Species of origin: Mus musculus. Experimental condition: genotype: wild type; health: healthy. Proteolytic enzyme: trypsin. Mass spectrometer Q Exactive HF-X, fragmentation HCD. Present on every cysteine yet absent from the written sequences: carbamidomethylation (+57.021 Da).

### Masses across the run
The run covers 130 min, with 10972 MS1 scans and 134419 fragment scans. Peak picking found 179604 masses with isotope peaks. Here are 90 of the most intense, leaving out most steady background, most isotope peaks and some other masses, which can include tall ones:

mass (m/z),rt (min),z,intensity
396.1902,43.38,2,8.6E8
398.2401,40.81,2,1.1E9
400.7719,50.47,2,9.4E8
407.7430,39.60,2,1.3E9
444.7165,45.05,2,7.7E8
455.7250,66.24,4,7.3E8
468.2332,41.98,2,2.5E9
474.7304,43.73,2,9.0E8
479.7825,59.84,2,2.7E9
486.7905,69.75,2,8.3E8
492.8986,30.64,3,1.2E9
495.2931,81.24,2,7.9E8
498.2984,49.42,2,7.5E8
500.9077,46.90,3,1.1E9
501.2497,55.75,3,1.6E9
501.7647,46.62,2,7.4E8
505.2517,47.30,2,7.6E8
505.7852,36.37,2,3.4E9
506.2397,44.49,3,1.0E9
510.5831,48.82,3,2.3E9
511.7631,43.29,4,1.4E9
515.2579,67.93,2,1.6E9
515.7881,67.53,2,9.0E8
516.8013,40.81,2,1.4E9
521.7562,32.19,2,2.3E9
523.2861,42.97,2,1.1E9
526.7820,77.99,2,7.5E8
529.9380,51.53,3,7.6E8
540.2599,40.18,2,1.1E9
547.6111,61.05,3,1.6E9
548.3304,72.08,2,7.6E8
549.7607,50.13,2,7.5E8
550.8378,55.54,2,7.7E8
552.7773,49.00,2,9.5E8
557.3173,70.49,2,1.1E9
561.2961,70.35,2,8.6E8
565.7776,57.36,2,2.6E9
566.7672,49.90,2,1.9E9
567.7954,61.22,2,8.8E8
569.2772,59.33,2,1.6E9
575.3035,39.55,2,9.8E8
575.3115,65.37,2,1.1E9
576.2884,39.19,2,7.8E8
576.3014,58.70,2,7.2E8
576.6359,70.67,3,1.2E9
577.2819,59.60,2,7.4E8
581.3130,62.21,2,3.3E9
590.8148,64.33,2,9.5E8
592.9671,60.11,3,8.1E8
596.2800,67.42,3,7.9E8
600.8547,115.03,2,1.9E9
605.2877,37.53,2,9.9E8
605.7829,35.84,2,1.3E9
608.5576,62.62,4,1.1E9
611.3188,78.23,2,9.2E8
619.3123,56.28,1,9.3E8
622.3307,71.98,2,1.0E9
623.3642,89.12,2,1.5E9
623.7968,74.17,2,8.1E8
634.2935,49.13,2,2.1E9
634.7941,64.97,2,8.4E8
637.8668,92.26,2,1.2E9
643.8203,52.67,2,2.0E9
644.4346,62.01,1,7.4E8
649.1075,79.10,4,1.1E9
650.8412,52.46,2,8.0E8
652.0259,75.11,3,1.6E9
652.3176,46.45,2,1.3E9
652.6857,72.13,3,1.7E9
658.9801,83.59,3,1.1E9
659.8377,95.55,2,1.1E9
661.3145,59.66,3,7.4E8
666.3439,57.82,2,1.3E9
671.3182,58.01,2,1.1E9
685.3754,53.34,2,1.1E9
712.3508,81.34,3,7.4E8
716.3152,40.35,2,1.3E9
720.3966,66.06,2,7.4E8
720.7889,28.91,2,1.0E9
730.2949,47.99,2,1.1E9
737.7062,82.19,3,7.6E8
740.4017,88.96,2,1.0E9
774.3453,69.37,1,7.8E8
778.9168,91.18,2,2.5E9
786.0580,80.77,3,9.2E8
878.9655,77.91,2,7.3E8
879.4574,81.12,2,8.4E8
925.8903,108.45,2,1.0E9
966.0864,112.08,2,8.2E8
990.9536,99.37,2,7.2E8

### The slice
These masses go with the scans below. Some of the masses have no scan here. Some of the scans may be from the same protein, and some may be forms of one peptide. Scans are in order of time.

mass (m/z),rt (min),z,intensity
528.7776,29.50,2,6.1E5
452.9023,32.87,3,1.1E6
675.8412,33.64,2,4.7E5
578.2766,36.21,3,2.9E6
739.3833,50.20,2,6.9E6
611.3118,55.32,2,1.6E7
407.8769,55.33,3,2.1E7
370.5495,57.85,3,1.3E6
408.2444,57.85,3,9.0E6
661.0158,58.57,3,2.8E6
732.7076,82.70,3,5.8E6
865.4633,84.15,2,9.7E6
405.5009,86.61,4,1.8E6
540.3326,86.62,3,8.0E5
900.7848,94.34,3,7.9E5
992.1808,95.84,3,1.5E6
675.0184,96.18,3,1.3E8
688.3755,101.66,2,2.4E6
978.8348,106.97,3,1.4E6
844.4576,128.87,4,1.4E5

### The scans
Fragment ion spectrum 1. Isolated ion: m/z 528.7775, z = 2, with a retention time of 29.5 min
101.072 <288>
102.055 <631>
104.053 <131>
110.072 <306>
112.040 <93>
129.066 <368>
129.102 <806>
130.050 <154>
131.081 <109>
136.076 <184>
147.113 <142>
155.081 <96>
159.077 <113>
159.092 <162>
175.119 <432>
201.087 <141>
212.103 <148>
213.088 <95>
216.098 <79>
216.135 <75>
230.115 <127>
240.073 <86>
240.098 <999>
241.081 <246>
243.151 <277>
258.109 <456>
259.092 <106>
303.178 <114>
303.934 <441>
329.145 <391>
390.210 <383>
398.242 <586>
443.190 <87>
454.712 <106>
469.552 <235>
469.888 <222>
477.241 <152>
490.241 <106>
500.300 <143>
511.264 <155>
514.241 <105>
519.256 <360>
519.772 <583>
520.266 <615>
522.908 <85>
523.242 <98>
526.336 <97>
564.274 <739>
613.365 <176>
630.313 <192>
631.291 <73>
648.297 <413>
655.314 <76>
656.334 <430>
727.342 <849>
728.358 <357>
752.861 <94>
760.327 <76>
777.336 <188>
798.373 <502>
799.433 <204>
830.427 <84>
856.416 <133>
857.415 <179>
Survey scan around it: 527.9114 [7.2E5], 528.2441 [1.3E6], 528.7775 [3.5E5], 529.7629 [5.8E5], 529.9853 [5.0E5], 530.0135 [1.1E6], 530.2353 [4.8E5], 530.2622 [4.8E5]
Top hit: QEWSKPPGK (very strong, 99%)
Protein: Mitotic interactor and substrate of PLK1 (Misp, Q9D279)
Annotation: 147.113 = y1, 398.242 = y4, 526.336 = y5, 613.365 = y6, 258.109 = b2, 129.102 = y1-18, 240.098 = b2-18, 241.081 = b2-17, 101.072 = a1, 230.115 = a2, 519.772 = parent-18^2+, 520.266 = parent-17^2+, 102.055 = imm. E, 159.092 = imm. W

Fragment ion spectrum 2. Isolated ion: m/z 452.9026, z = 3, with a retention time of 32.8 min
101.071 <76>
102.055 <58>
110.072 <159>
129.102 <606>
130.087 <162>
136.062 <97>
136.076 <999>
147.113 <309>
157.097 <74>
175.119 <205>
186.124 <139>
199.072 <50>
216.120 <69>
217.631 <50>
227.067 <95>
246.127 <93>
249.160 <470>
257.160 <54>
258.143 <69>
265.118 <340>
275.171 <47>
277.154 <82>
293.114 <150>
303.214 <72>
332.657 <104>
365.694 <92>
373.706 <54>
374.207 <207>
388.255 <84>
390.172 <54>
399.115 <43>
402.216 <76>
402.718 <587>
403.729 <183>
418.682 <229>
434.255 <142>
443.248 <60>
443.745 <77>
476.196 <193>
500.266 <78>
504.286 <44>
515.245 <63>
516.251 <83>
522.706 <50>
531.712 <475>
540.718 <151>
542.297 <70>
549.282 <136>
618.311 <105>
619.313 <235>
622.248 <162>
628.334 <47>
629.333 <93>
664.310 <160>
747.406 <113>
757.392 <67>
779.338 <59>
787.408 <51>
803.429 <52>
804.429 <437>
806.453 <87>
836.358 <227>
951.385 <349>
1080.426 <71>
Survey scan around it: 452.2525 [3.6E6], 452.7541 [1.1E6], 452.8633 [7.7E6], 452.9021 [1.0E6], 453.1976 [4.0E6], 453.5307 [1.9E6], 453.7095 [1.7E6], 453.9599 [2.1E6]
Top hit: no peptide assigned
A peptide near this m/z would explain some peaks: IYEDGDDDMKR, charge 3, m/z 452.86; its peaks: 175.119 = y1, 277.154 = b2, 303.214 = y2, 434.255 = y3, 549.282 = y4, 664.310 = y5, 779.338 = y6, 836.358 = y7, 951.385 = y8, 1080.426 = y9

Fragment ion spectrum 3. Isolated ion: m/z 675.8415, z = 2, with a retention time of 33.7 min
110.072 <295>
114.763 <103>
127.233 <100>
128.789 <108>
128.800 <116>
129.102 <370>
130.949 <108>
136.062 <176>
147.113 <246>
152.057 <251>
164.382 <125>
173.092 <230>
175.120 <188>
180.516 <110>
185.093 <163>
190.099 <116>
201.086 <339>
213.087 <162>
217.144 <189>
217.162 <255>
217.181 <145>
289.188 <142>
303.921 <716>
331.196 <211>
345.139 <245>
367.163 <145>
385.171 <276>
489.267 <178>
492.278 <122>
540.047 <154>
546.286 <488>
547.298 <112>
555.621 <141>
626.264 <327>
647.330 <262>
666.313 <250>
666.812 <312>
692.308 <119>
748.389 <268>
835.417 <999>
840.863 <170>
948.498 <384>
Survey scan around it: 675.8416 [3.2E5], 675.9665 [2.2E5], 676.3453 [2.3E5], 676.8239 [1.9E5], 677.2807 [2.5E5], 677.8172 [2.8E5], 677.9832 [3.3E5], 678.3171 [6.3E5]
Top hit: AETTLSTTPSQSK (very strong, 99%)
Protein: CXADR-like membrane protein (Clmp, Q8R373)
Annotation: 147.113 = y1, 546.286 = y5, 647.330 = y6, 748.389 = y7, 835.417 = y8, 948.498 = y9, 201.086 = b2, 129.102 = y1-18, 385.171 = b4-18, 173.092 = a2

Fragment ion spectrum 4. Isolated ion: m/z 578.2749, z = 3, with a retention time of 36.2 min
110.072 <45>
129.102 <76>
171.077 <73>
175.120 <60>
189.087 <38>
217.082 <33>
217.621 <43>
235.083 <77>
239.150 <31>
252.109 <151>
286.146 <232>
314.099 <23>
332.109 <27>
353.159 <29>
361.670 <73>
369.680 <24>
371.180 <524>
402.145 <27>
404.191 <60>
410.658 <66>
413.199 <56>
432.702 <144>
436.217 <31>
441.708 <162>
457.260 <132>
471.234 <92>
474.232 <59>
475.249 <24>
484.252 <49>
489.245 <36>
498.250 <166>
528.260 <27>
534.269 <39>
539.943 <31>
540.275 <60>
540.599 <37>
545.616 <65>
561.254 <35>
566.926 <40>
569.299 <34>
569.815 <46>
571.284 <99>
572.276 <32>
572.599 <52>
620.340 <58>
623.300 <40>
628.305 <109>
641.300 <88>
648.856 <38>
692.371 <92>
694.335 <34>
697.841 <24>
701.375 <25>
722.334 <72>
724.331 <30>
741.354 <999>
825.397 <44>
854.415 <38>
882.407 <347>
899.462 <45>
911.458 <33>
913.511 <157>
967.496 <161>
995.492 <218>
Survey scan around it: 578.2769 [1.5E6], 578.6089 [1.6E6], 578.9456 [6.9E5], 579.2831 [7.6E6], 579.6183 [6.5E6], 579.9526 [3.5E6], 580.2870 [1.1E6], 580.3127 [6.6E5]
Top hit: NHSGS[Phospho]RTPPVALSSSR (weak, 60%) or NHSGSRT[Phospho]PPVALSSSR (very weak, 30%)
Localization is not certain.
Protein: Serine/arginine repetitive matrix protein 2 (Srrm2, Q8BTI8)
Annotation (best match): 175.120 = y1, 436.217 = y4, 620.340 = y6, 913.511 = y9, 457.260 = y9^2+, 697.841 = y13^2+, 741.354 = y14^2+, 252.109 = b2, 410.658 = b7^2+, 648.856 = y13-98^2+, 692.371 = y14-98^2+, 235.083 = b2-17, 722.334 = b7-98, 361.670 = b7-98^2+, 402.145 = b7-17^2+, 545.616 = parent-98^3+, 572.276 = parent-18^3+, 572.599 = parent-17^3+, 110.072 = imm. H

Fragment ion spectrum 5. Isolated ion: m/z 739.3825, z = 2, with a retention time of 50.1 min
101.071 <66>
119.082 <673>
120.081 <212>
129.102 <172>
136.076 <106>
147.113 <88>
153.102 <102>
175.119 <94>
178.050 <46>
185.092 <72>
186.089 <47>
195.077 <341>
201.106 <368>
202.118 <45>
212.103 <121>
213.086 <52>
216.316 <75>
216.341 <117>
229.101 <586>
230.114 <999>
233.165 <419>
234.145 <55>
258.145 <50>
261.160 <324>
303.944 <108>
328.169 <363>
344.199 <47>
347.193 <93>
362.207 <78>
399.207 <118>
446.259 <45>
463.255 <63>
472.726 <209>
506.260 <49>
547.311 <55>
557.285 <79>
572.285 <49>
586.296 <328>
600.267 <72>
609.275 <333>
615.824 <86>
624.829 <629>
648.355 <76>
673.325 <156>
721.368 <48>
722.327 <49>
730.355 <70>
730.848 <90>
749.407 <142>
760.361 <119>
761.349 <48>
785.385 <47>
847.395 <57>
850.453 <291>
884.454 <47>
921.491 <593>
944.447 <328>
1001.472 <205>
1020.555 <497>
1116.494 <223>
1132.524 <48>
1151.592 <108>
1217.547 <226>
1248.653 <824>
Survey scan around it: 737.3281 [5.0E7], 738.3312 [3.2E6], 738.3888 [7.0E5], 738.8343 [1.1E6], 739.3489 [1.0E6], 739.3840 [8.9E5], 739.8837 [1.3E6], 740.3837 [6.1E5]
Top hit: TQPMVATTTTVAEK (very strong, 99%)
Protein: Methyl-CpG-binding protein 2 (Mecp2, Q9Z2D6)
Annotation: 147.113 = y1, 347.193 = y3, 446.259 = y4, 547.311 = y5, 648.355 = y6, 749.407 = y7, 850.453 = y8, 921.491 = y9, 1020.555 = y10, 1151.592 = y11, 1248.653 = y12, 624.829 = y12^2+, 230.114 = b2, 129.102 = y1-18, 258.145 = y2-18, 615.824 = y12-18^2+, 212.103 = b2-18, 213.086 = b2-17, 202.118 = a2, 328.169 = internal PMV, 399.207 = internal PMVA, 101.071 = imm. Q

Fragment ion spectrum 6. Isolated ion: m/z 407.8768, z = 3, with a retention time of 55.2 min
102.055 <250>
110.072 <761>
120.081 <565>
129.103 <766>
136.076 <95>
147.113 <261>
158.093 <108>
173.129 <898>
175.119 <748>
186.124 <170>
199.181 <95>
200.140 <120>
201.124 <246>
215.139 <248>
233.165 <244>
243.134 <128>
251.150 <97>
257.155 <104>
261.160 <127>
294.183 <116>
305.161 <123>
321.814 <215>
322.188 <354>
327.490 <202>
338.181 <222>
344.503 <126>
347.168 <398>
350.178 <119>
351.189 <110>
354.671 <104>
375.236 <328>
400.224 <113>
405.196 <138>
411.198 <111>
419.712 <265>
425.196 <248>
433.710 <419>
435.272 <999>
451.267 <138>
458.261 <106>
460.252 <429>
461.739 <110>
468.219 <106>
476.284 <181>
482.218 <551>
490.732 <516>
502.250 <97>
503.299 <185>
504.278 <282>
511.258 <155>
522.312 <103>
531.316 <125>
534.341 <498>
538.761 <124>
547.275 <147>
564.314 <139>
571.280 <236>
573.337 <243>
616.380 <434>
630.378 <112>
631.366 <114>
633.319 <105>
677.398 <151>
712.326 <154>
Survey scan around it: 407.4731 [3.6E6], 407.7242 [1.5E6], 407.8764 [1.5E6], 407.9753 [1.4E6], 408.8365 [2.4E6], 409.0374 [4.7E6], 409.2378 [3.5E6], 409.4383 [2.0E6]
Top hit: SLKEMEESIR (very strong, 99%)
Protein: Glucosidase 2 subunit beta (Prkcsh, O08795)
Annotation: 175.119 = y1, 375.236 = y3, 504.278 = y4, 633.319 = y5, 511.258 = y8^2+, 201.124 = b2, 458.261 = b4, 158.093 = y1-17, 502.250 = y8-18^2+, 173.129 = a2, 102.055 = imm. E

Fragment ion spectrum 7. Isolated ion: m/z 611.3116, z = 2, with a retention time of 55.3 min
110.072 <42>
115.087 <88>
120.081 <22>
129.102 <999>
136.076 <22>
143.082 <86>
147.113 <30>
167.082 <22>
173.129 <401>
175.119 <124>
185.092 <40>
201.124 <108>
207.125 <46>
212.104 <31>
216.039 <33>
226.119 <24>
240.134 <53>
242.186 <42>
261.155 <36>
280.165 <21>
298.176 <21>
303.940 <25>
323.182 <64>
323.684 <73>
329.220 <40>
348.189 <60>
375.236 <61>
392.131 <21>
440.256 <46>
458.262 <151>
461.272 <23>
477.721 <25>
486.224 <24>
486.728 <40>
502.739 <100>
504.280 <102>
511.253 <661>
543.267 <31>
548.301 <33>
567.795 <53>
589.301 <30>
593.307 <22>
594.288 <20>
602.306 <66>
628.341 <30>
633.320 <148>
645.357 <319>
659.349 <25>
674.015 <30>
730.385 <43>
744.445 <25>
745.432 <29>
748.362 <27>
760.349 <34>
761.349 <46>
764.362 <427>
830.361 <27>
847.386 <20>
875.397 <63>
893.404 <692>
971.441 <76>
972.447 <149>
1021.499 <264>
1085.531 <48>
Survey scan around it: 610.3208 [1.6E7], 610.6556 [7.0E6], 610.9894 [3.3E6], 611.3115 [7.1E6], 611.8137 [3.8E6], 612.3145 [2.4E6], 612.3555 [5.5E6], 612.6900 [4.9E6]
Same neutral mass as scan 6, in a different charge state and at about the same time. Shared peaks include scan 6's b2, b4, y1, y3, y4, y5 and y8^2+.
Top hit: SLKEMEESIR (very strong, 99%)
Protein: Glucosidase 2 subunit beta (Prkcsh, O08795)
Annotation: 175.119 = y1, 375.236 = y3, 504.280 = y4, 633.320 = y5, 764.362 = y6, 893.404 = y7, 1021.499 = y8, 511.253 = y8^2+, 567.795 = y9^2+, 201.124 = b2, 329.220 = b3, 458.262 = b4, 589.301 = b5, 847.386 = b7, 875.397 = y7-18, 502.739 = y8-17^2+, 440.256 = b4-18, 830.361 = b7-17, 173.129 = a2, 602.306 = parent-18^2+, 242.186 = internal LK
Probable co-eluting peptide: AASGTKEDPNLVPSISNK, charge 3, m/z 609.99; its peaks: 143.082 = b2, 147.113 = y1, 261.155 = y2, 348.189 = y3, 461.272 = y4, 548.301 = y5, 645.357 = y6, 760.349 = b8, 971.441 = b10

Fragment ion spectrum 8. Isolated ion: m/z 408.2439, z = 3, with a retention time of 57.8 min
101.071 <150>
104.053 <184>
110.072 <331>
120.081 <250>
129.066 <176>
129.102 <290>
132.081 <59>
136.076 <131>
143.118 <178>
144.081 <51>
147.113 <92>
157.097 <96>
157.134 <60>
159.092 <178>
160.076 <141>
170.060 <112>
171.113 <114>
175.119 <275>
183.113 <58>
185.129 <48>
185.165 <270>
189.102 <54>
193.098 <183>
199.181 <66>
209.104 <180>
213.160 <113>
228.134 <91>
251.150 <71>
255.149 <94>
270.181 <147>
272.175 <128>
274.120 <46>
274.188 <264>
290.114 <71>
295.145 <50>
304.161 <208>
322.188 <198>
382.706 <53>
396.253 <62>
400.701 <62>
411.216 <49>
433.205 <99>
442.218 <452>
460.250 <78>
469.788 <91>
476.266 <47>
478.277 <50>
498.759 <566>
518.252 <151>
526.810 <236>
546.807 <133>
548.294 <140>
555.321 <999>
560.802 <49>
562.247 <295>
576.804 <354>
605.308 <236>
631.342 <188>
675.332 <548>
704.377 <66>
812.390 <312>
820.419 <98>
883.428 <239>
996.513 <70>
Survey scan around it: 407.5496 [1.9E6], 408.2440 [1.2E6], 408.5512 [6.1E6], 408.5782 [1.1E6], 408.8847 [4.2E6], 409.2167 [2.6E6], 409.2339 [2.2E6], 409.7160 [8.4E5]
Top hit: LGNFHLRPLR (very strong, 99%)
Protein: Mitotic interactor and substrate of PLK1 (Misp, Q9D279)
Annotation: 175.119 = y1, 396.253 = y6^2+, 469.788 = y7^2+, 526.810 = y8^2+, 555.321 = y9^2+, 171.113 = b2, 546.807 = y9-17^2+, 143.118 = a2, 110.072 = imm. H, 120.081 = imm. F
Probable co-eluting peptide: AGVLAHLEEER, charge 3, m/z 408.55; its peaks: 129.066 = b2, 228.134 = b3, 304.161 = y2, 433.205 = y3, 562.247 = y4, 675.332 = y5, 812.390 = y6, 883.428 = y7, 996.513 = y8

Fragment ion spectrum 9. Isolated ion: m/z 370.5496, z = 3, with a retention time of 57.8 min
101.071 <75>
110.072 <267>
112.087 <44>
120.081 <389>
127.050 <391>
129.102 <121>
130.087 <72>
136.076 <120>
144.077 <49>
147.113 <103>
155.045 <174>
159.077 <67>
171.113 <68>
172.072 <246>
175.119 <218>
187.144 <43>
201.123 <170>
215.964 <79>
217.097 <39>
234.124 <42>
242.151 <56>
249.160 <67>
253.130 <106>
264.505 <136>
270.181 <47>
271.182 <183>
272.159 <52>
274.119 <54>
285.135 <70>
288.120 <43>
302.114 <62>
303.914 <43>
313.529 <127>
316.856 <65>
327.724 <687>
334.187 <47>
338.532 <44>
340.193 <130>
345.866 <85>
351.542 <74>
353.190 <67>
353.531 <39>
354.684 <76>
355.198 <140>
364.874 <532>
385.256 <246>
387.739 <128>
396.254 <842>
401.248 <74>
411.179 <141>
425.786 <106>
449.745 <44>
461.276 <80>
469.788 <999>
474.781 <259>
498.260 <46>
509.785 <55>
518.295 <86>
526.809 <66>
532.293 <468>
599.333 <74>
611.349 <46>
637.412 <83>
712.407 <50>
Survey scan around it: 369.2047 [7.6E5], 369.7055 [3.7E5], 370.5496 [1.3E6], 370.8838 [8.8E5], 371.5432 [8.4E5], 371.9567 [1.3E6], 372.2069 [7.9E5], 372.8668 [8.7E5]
Against scan 8, this peptide measures about 113.08 Da lighter. The two peak together, so the shorter may have broken off the longer in the ion source. Shared peaks include scan 8's y1, y6^2+, y7^2+ and y8^2+.
Top hit: GNFHLRPLR (very strong, 99%)
Protein: Mitotic interactor and substrate of PLK1 (Misp, Q9D279)
Annotation: 175.119 = y1, 385.256 = y3, 271.182 = y4^2+, 327.724 = y5^2+, 396.254 = y6^2+, 264.505 = y6^3+, 469.788 = y7^2+, 313.529 = y7^3+, 526.809 = y8^2+, 351.542 = y8^3+, 172.072 = b2, 637.412 = y5-17, 387.739 = y6-17^2+, 461.276 = y7-17^2+, 518.295 = y8-17^2+, 155.045 = b2-17, 302.114 = b3-17, 354.684 = b6-17^2+, 144.077 = a2, 364.874 = parent-17^3+, 285.135 = internal FH, 110.072 = imm. H, 112.087 = imm. R-17, 120.081 = imm. F

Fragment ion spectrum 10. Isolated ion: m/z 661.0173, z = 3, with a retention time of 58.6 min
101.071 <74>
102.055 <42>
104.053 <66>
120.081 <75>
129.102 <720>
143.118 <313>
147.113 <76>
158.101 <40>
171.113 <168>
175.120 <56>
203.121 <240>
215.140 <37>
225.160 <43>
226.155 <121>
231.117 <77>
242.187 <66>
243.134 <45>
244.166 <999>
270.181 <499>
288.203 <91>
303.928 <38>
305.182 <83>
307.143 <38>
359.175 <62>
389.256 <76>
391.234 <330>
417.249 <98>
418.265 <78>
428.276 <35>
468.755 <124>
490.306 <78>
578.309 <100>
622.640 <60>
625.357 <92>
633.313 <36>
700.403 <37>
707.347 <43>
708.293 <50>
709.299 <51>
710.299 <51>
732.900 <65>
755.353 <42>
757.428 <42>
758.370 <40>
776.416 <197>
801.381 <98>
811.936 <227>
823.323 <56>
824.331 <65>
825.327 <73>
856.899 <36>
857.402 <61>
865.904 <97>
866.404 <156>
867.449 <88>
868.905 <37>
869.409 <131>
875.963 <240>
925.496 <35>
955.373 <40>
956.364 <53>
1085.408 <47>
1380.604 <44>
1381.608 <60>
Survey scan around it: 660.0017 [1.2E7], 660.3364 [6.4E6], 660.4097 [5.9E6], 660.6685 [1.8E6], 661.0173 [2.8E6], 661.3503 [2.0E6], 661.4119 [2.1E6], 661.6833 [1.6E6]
Top hit: MVQASSQSLLPPAQDRPR (very strong, 99%)
Protein: Serine/arginine repetitive matrix protein 2 (Srrm2, Q8BTI8)
Annotation: 175.120 = y1, 428.276 = y3, 468.755 = y8^2+, 625.357 = y11^2+, 732.900 = y13^2+, 776.416 = y14^2+, 811.936 = y15^2+, 875.963 = y16^2+, 925.496 = y17^2+, 231.117 = b2, 359.175 = b3, 867.449 = y16-17^2+, 203.121 = a2, 101.071 = imm. Q, 104.053 = imm. M

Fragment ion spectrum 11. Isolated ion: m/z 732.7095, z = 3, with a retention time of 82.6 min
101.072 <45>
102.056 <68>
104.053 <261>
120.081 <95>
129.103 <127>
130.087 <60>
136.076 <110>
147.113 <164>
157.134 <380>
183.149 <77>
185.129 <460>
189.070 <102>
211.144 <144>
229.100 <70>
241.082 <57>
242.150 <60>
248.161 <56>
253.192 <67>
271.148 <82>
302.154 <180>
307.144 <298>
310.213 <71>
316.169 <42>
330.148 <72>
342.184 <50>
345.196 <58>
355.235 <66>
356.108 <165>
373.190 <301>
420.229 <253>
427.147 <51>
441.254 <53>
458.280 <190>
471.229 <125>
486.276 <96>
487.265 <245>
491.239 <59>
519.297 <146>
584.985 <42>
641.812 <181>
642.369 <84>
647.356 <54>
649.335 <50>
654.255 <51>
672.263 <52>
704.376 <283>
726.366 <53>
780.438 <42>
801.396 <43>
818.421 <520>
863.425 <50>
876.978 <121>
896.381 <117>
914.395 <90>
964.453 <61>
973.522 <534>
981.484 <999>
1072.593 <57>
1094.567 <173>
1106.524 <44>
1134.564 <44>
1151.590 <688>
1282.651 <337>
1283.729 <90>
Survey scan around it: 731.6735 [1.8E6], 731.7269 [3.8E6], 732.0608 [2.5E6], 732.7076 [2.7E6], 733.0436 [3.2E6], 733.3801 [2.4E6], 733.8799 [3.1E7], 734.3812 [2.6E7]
Top hit: QEDAPMIEPLVPEEKLETK (strong, 90%)
Protein: a variant or close relative of Band 4.1-like protein 3 (Epb41l3, Q9WV92)
Annotation: 147.113 = y1, 248.161 = y2, 973.522 = y8, 487.265 = y8^2+, 1072.593 = y9, 876.978 = y15^2+, 672.263 = b6, 914.395 = b8, 129.103 = y1-18, 130.087 = y1-17, 241.082 = b2-17, 356.108 = b3-17, 427.147 = b4-17, 654.255 = b6-18, 896.381 = b8-18, 1106.524 = b10-18, 101.072 = a1, 310.213 = internal PLV, 342.184 = internal PMI, 471.229 = internal PMIE, 726.366 = internal PEEKLE, 102.056 = imm. E, 104.053 = imm. M

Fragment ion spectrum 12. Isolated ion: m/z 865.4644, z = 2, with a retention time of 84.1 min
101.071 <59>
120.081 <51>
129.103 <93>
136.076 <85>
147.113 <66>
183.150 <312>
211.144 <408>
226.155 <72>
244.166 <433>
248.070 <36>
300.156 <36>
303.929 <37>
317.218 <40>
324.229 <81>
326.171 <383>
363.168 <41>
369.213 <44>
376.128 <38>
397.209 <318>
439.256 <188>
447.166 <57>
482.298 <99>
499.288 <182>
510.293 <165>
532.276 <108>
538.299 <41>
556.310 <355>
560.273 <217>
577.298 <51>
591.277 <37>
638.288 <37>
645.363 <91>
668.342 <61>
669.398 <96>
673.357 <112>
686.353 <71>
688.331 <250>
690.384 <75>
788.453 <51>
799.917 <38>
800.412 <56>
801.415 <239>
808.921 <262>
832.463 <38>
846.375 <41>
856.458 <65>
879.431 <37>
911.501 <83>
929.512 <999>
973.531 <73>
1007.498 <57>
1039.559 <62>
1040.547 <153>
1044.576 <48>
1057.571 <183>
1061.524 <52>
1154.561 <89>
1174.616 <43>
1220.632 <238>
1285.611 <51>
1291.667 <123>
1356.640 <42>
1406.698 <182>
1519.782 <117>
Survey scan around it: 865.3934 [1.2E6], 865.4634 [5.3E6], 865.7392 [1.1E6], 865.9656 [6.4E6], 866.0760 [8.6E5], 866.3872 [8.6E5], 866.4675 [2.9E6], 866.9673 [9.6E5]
Top hit: IPLDAYQPYLGPGTPK (very strong, 99%)
Protein: Mitotic interactor and substrate of PLK1 (Misp, Q9D279)
Annotation: 147.113 = y1, 244.166 = y2, 499.288 = y5, 556.310 = y6, 669.398 = y7, 832.463 = y8, 929.512 = y9, 1057.571 = y10, 1220.632 = y11, 1291.667 = y12, 1406.698 = y13, 1519.782 = y14, 808.921 = y15^2+, 211.144 = b2, 324.229 = b3, 439.256 = b4, 510.293 = b5, 673.357 = b6, 801.415 = b7, 1061.524 = b9, 1174.616 = b10, 129.103 = y1-18, 226.155 = y2-18, 538.299 = y6-18, 911.501 = y9-18, 1039.559 = y10-18, 1040.547 = y10-17, 799.917 = y15-18^2+, 800.412 = y15-17^2+, 183.150 = a2, 482.298 = a5, 645.363 = a6, 856.458 = parent-18^2+, 300.156 = internal LDA, 326.171 = internal PLD, 363.168 = internal AYQ, 397.209 = internal PLDA, 560.273 = internal PLDAY, 688.331 = internal PLDAYQ, 101.071 = imm. Q, 136.076 = imm. Y
Probable co-eluting peptide: SCQAMFQQINDSFR, charge 2, m/z 866.38; its peaks: 248.070 = b2, 376.128 = b3, 447.166 = b4, 638.288 = y5, 879.431 = y7, 1007.498 = y8, 1154.561 = y9, 1285.611 = y10, 1356.640 = y11

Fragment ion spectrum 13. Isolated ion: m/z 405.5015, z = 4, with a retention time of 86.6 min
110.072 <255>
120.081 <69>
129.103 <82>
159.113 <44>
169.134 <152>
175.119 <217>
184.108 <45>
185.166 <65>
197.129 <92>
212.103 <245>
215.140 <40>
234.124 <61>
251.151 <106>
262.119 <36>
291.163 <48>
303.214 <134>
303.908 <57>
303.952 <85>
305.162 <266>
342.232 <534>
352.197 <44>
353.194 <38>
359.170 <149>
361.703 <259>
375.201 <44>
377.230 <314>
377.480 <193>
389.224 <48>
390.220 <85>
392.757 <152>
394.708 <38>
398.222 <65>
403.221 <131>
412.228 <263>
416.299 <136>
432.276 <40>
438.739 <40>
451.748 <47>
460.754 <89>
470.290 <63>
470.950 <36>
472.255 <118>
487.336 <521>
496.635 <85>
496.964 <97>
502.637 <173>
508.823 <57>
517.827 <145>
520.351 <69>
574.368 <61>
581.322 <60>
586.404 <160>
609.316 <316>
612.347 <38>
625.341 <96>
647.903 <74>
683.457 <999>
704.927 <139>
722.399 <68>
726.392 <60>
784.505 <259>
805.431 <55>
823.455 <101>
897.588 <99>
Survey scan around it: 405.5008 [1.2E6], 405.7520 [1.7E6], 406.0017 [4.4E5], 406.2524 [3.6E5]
Top hit: IPNFLHLTPVAIKR (very strong, 99%)
Protein: Small ribosomal subunit protein mS35 (Mrps35, Q8BJZ4)
Annotation: 175.119 = y1, 303.214 = y2, 416.299 = y3, 487.336 = y4, 586.404 = y5, 683.457 = y6, 342.232 = y6^2+, 784.505 = y7, 392.757 = y7^2+, 897.588 = y8, 517.827 = y9^2+, 574.368 = y10^2+, 647.903 = y11^2+, 432.276 = y11^3+, 704.927 = y12^2+, 470.290 = y12^3+, 502.637 = y13^3+, 377.230 = y13^4+, 472.255 = b4, 722.399 = b6, 361.703 = b6^2+, 508.823 = y9-18^2+, 353.194 = b6-17^2+, 169.134 = internal PV-28, 184.108 = internal PN-28, 197.129 = internal PV, 212.103 = internal PN, 215.140 = internal LT, 234.124 = internal NF-28, 251.151 = internal LH, 262.119 = internal NF, 352.197 = internal HLT, 359.170 = internal PNF, 375.201 = internal NFL, 398.222 = internal FLH, 609.316 = internal PNFLH, 110.072 = imm. H, 120.081 = imm. F, 377.480 = y13^4+ isotope

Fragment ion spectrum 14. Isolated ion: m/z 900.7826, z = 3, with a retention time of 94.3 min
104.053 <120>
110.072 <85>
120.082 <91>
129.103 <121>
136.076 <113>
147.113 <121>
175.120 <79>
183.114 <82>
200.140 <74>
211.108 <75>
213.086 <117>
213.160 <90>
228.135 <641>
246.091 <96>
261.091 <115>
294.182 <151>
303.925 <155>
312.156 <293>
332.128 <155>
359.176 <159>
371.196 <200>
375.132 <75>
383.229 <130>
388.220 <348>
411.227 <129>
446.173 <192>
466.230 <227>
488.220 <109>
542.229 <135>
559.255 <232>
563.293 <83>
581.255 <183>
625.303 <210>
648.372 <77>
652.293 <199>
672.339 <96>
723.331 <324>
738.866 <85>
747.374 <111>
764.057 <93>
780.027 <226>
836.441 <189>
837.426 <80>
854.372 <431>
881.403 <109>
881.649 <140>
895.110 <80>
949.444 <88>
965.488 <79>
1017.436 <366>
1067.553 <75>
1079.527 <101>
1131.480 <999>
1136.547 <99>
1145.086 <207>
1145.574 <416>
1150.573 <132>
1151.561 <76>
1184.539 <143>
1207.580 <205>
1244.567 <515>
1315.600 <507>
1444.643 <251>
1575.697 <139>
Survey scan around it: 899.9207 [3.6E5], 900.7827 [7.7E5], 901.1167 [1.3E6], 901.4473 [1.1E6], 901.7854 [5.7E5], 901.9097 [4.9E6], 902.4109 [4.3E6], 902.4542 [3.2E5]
Top hit: not identified

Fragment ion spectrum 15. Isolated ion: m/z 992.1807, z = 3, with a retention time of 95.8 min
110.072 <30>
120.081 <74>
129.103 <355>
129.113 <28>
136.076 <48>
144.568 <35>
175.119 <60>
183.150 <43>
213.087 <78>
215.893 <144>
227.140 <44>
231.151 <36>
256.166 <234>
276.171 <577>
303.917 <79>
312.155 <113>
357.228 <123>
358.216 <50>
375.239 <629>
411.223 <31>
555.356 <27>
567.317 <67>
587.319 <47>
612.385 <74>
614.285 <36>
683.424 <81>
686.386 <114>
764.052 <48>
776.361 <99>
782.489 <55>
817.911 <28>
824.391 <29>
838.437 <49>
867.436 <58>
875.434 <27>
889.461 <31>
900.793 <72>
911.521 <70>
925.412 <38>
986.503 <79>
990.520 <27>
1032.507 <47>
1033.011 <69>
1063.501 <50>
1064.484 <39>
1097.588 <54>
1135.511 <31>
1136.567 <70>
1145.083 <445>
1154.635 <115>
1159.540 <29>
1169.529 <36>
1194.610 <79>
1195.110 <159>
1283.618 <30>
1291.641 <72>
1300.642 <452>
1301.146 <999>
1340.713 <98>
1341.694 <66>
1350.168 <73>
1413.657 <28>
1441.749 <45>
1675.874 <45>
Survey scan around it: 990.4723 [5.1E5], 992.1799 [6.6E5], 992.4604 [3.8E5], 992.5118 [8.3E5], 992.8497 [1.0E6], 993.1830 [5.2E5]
Top hit: FKVPDVPQGTETPHTWGWEVAGGPILR (very strong, 99%)
Protein: Mitotic interactor and substrate of PLK1 (Misp, Q9D279)
Annotation: 175.119 = y1, 555.356 = y5, 612.385 = y6, 683.424 = y7, 782.489 = y8, 911.521 = y9, 1154.635 = y11, 1340.713 = y12, 1441.749 = y13, 1675.874 = y15, 838.437 = y15^2+, 1145.083 = y21^2+, 1194.610 = y22^2+, 1300.642 = y24^2+, 867.436 = y24^3+, 1350.168 = y25^2+, 276.171 = b2, 375.239 = b3, 587.319 = b5, 686.386 = b6, 817.911 = b15^2+, 1032.507 = b18^2+, 1136.567 = y21-17^2+, 1291.641 = y24-18^2+, 357.228 = b3-18, 358.216 = b3-17, 986.503 = parent-17^3+, 213.087 = internal PD, 312.155 = internal VPD, 411.223 = internal VPDV, 110.072 = imm. H, 120.081 = imm. F, 129.113 = imm. R, 1033.011 = b18^2+ isotope, 1195.110 = y22^2+ isotope, 1301.146 = y24^2+ isotope

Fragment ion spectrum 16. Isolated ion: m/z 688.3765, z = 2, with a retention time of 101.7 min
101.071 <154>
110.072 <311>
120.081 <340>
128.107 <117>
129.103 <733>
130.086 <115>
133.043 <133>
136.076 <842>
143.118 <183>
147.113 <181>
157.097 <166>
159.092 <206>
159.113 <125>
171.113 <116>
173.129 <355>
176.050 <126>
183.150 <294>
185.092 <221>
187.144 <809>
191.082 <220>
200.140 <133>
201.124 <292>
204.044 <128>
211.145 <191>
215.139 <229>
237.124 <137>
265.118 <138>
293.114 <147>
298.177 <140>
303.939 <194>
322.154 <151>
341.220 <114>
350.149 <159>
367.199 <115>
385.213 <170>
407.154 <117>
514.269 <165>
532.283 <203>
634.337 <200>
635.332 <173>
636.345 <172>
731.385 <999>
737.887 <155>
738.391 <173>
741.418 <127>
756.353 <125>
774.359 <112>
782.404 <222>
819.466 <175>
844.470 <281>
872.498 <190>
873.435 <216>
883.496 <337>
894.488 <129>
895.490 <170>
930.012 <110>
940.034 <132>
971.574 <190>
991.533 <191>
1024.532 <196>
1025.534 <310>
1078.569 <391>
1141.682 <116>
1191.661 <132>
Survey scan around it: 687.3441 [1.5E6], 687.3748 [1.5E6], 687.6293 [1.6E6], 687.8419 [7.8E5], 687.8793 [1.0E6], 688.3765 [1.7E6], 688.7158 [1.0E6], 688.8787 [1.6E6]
Top hit: SPLSFIPFSAGPR (very strong, 99%)
Protein: Cytochrome P450, family 4, subfamily f, polypeptide 40 (Cyp4f40, G3UW81)
Annotation: 634.337 = y6, 731.385 = y7, 844.470 = y8, 991.533 = y9, 1078.569 = y10, 1191.661 = y11, 185.092 = b2, 298.177 = b3, 385.213 = b4, 532.283 = b5, 636.345 = y12-17^2+, 367.199 = b4-18, 514.269 = b5-18, 157.097 = a2, 120.081 = imm. F

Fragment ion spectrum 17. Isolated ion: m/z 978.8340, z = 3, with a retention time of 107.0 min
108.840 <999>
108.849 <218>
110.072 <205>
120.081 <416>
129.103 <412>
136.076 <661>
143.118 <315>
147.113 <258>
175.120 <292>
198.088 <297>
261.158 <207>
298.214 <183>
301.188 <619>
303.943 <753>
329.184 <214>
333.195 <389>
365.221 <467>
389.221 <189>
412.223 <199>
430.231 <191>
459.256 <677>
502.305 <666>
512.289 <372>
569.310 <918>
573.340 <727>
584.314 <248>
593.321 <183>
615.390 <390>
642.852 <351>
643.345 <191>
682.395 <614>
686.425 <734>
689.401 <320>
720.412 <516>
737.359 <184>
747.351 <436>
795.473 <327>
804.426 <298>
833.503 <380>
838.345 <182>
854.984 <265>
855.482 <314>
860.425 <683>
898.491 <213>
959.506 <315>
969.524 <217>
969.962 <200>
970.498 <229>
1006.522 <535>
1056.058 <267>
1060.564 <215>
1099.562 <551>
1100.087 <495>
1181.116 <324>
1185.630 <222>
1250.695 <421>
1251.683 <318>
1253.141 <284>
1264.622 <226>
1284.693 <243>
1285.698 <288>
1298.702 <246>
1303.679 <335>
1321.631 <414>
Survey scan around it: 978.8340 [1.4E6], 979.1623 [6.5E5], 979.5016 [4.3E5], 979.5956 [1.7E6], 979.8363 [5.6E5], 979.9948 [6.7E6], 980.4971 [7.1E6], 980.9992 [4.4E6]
Top hit: ASGITGSYSVSESPLFTPVHLN[Deamidated]SGLVWK (very strong, 98%)
Protein: Mitotic interactor and substrate of PLK1 (Misp, Q9D279)
Annotation: 147.113 = y1, 333.195 = y2, 689.401 = y6, 804.426 = y7, 459.256 = y8^2+, 1250.695 = y11, 854.984 = y15^2+, 898.491 = y16^2+, 1006.522 = y18^2+, 1056.058 = y19^2+, 1099.562 = y20^2+, 1181.116 = y21^2+, 1253.141 = y23^2+, 1303.679 = y24^2+, 329.184 = b4, 430.231 = b5, 737.359 = b8, 129.103 = y1-18, 198.088 = b3-18, 412.223 = b5-18, 301.188 = a4, 110.072 = imm. H, 120.081 = imm. F, 136.076 = imm. Y, 855.482 = y15^2+ isotope

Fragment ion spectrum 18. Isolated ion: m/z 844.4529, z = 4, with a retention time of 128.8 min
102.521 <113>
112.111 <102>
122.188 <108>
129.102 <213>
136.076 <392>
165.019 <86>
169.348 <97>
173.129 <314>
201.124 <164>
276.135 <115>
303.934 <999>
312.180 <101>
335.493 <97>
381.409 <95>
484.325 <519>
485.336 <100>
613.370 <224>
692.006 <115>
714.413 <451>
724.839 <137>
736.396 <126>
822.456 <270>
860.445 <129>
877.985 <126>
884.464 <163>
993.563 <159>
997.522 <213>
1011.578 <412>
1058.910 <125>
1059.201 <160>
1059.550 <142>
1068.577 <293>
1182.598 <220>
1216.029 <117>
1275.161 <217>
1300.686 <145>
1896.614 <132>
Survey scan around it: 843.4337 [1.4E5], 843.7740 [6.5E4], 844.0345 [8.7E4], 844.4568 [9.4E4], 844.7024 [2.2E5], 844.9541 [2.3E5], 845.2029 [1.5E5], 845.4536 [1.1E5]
Top hit: SLSLFHAQLAYCIVQFLEKDPSLTEPVIR (strong, 90%)
Protein: Serine/threonine-protein phosphatase 2A 56 kDa regulatory subunit epsilon isoform (Ppp2r5e, Q61151)
Annotation: 484.325 = y4, 613.370 = y5, 714.413 = y6, 1011.578 = y9, 822.456 = y14^2+, 1058.910 = y27^3+, 201.124 = b2, 884.464 = b8, 1068.577 = b10, 1182.598 = b20^2+, 993.563 = y9-18, 877.985 = y15-17^2+, 173.129 = a2, 276.135 = internal QF, 136.076 = imm. Y

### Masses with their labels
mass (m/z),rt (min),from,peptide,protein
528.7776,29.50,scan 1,QEWSKPPGK,Misp
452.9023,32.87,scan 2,not assigned,-
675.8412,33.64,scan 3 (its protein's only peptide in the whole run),AETTLSTTPSQSK,Clmp (rests on one peptide)
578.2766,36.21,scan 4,NHSGS[Phospho]RTPPVALSSSR (site uncertain),Srrm2
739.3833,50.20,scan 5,TQPMVATTTTVAEK,Mecp2
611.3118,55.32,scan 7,SLKEMEESIR,Prkcsh
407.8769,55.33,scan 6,SLKEMEESIR,Prkcsh
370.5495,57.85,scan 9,GNFHLRPLR,Misp
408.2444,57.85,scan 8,LGNFHLRPLR,Misp
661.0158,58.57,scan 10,MVQASSQSLLPPAQDRPR,Srrm2
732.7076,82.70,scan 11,QEDAPMIEPLVPEEKLETK,a variant or close relative of Epb41l3
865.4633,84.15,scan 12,IPLDAYQPYLGPGTPK,Misp
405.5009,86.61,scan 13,IPNFLHLTPVAIKR,Mrps35
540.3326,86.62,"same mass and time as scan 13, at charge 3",IPNFLHLTPVAIKR,Mrps35
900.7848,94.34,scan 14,not assigned,-
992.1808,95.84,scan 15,FKVPDVPQGTETPHTWGWEVAGGPILR,Misp
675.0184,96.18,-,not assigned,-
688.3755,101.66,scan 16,SPLSFIPFSAGPR,Cyp4f40
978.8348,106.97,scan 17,ASGITGSYSVSESPLFTPVHLN[Deamidated]SGLVWK,Misp
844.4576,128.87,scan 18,SLSLFHAQLAYCIVQFLEKDPSLTEPVIR,Ppp2r5e

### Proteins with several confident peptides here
- Scans 1, 8, 9, 12, 15 and 17: 6 peptides of Mitotic interactor and substrate of PLK1 (Misp, Q9D279). These scans cover residues 388-403, 450-458, 467-503 and 560-587 of its 648 residues.
- Scans 4 and 10: 2 peptides of Serine/arginine repetitive matrix protein 2 (Srrm2, Q8BTI8). These scans cover residues 2050-2065 and 2386-2403 of its 2703 residues.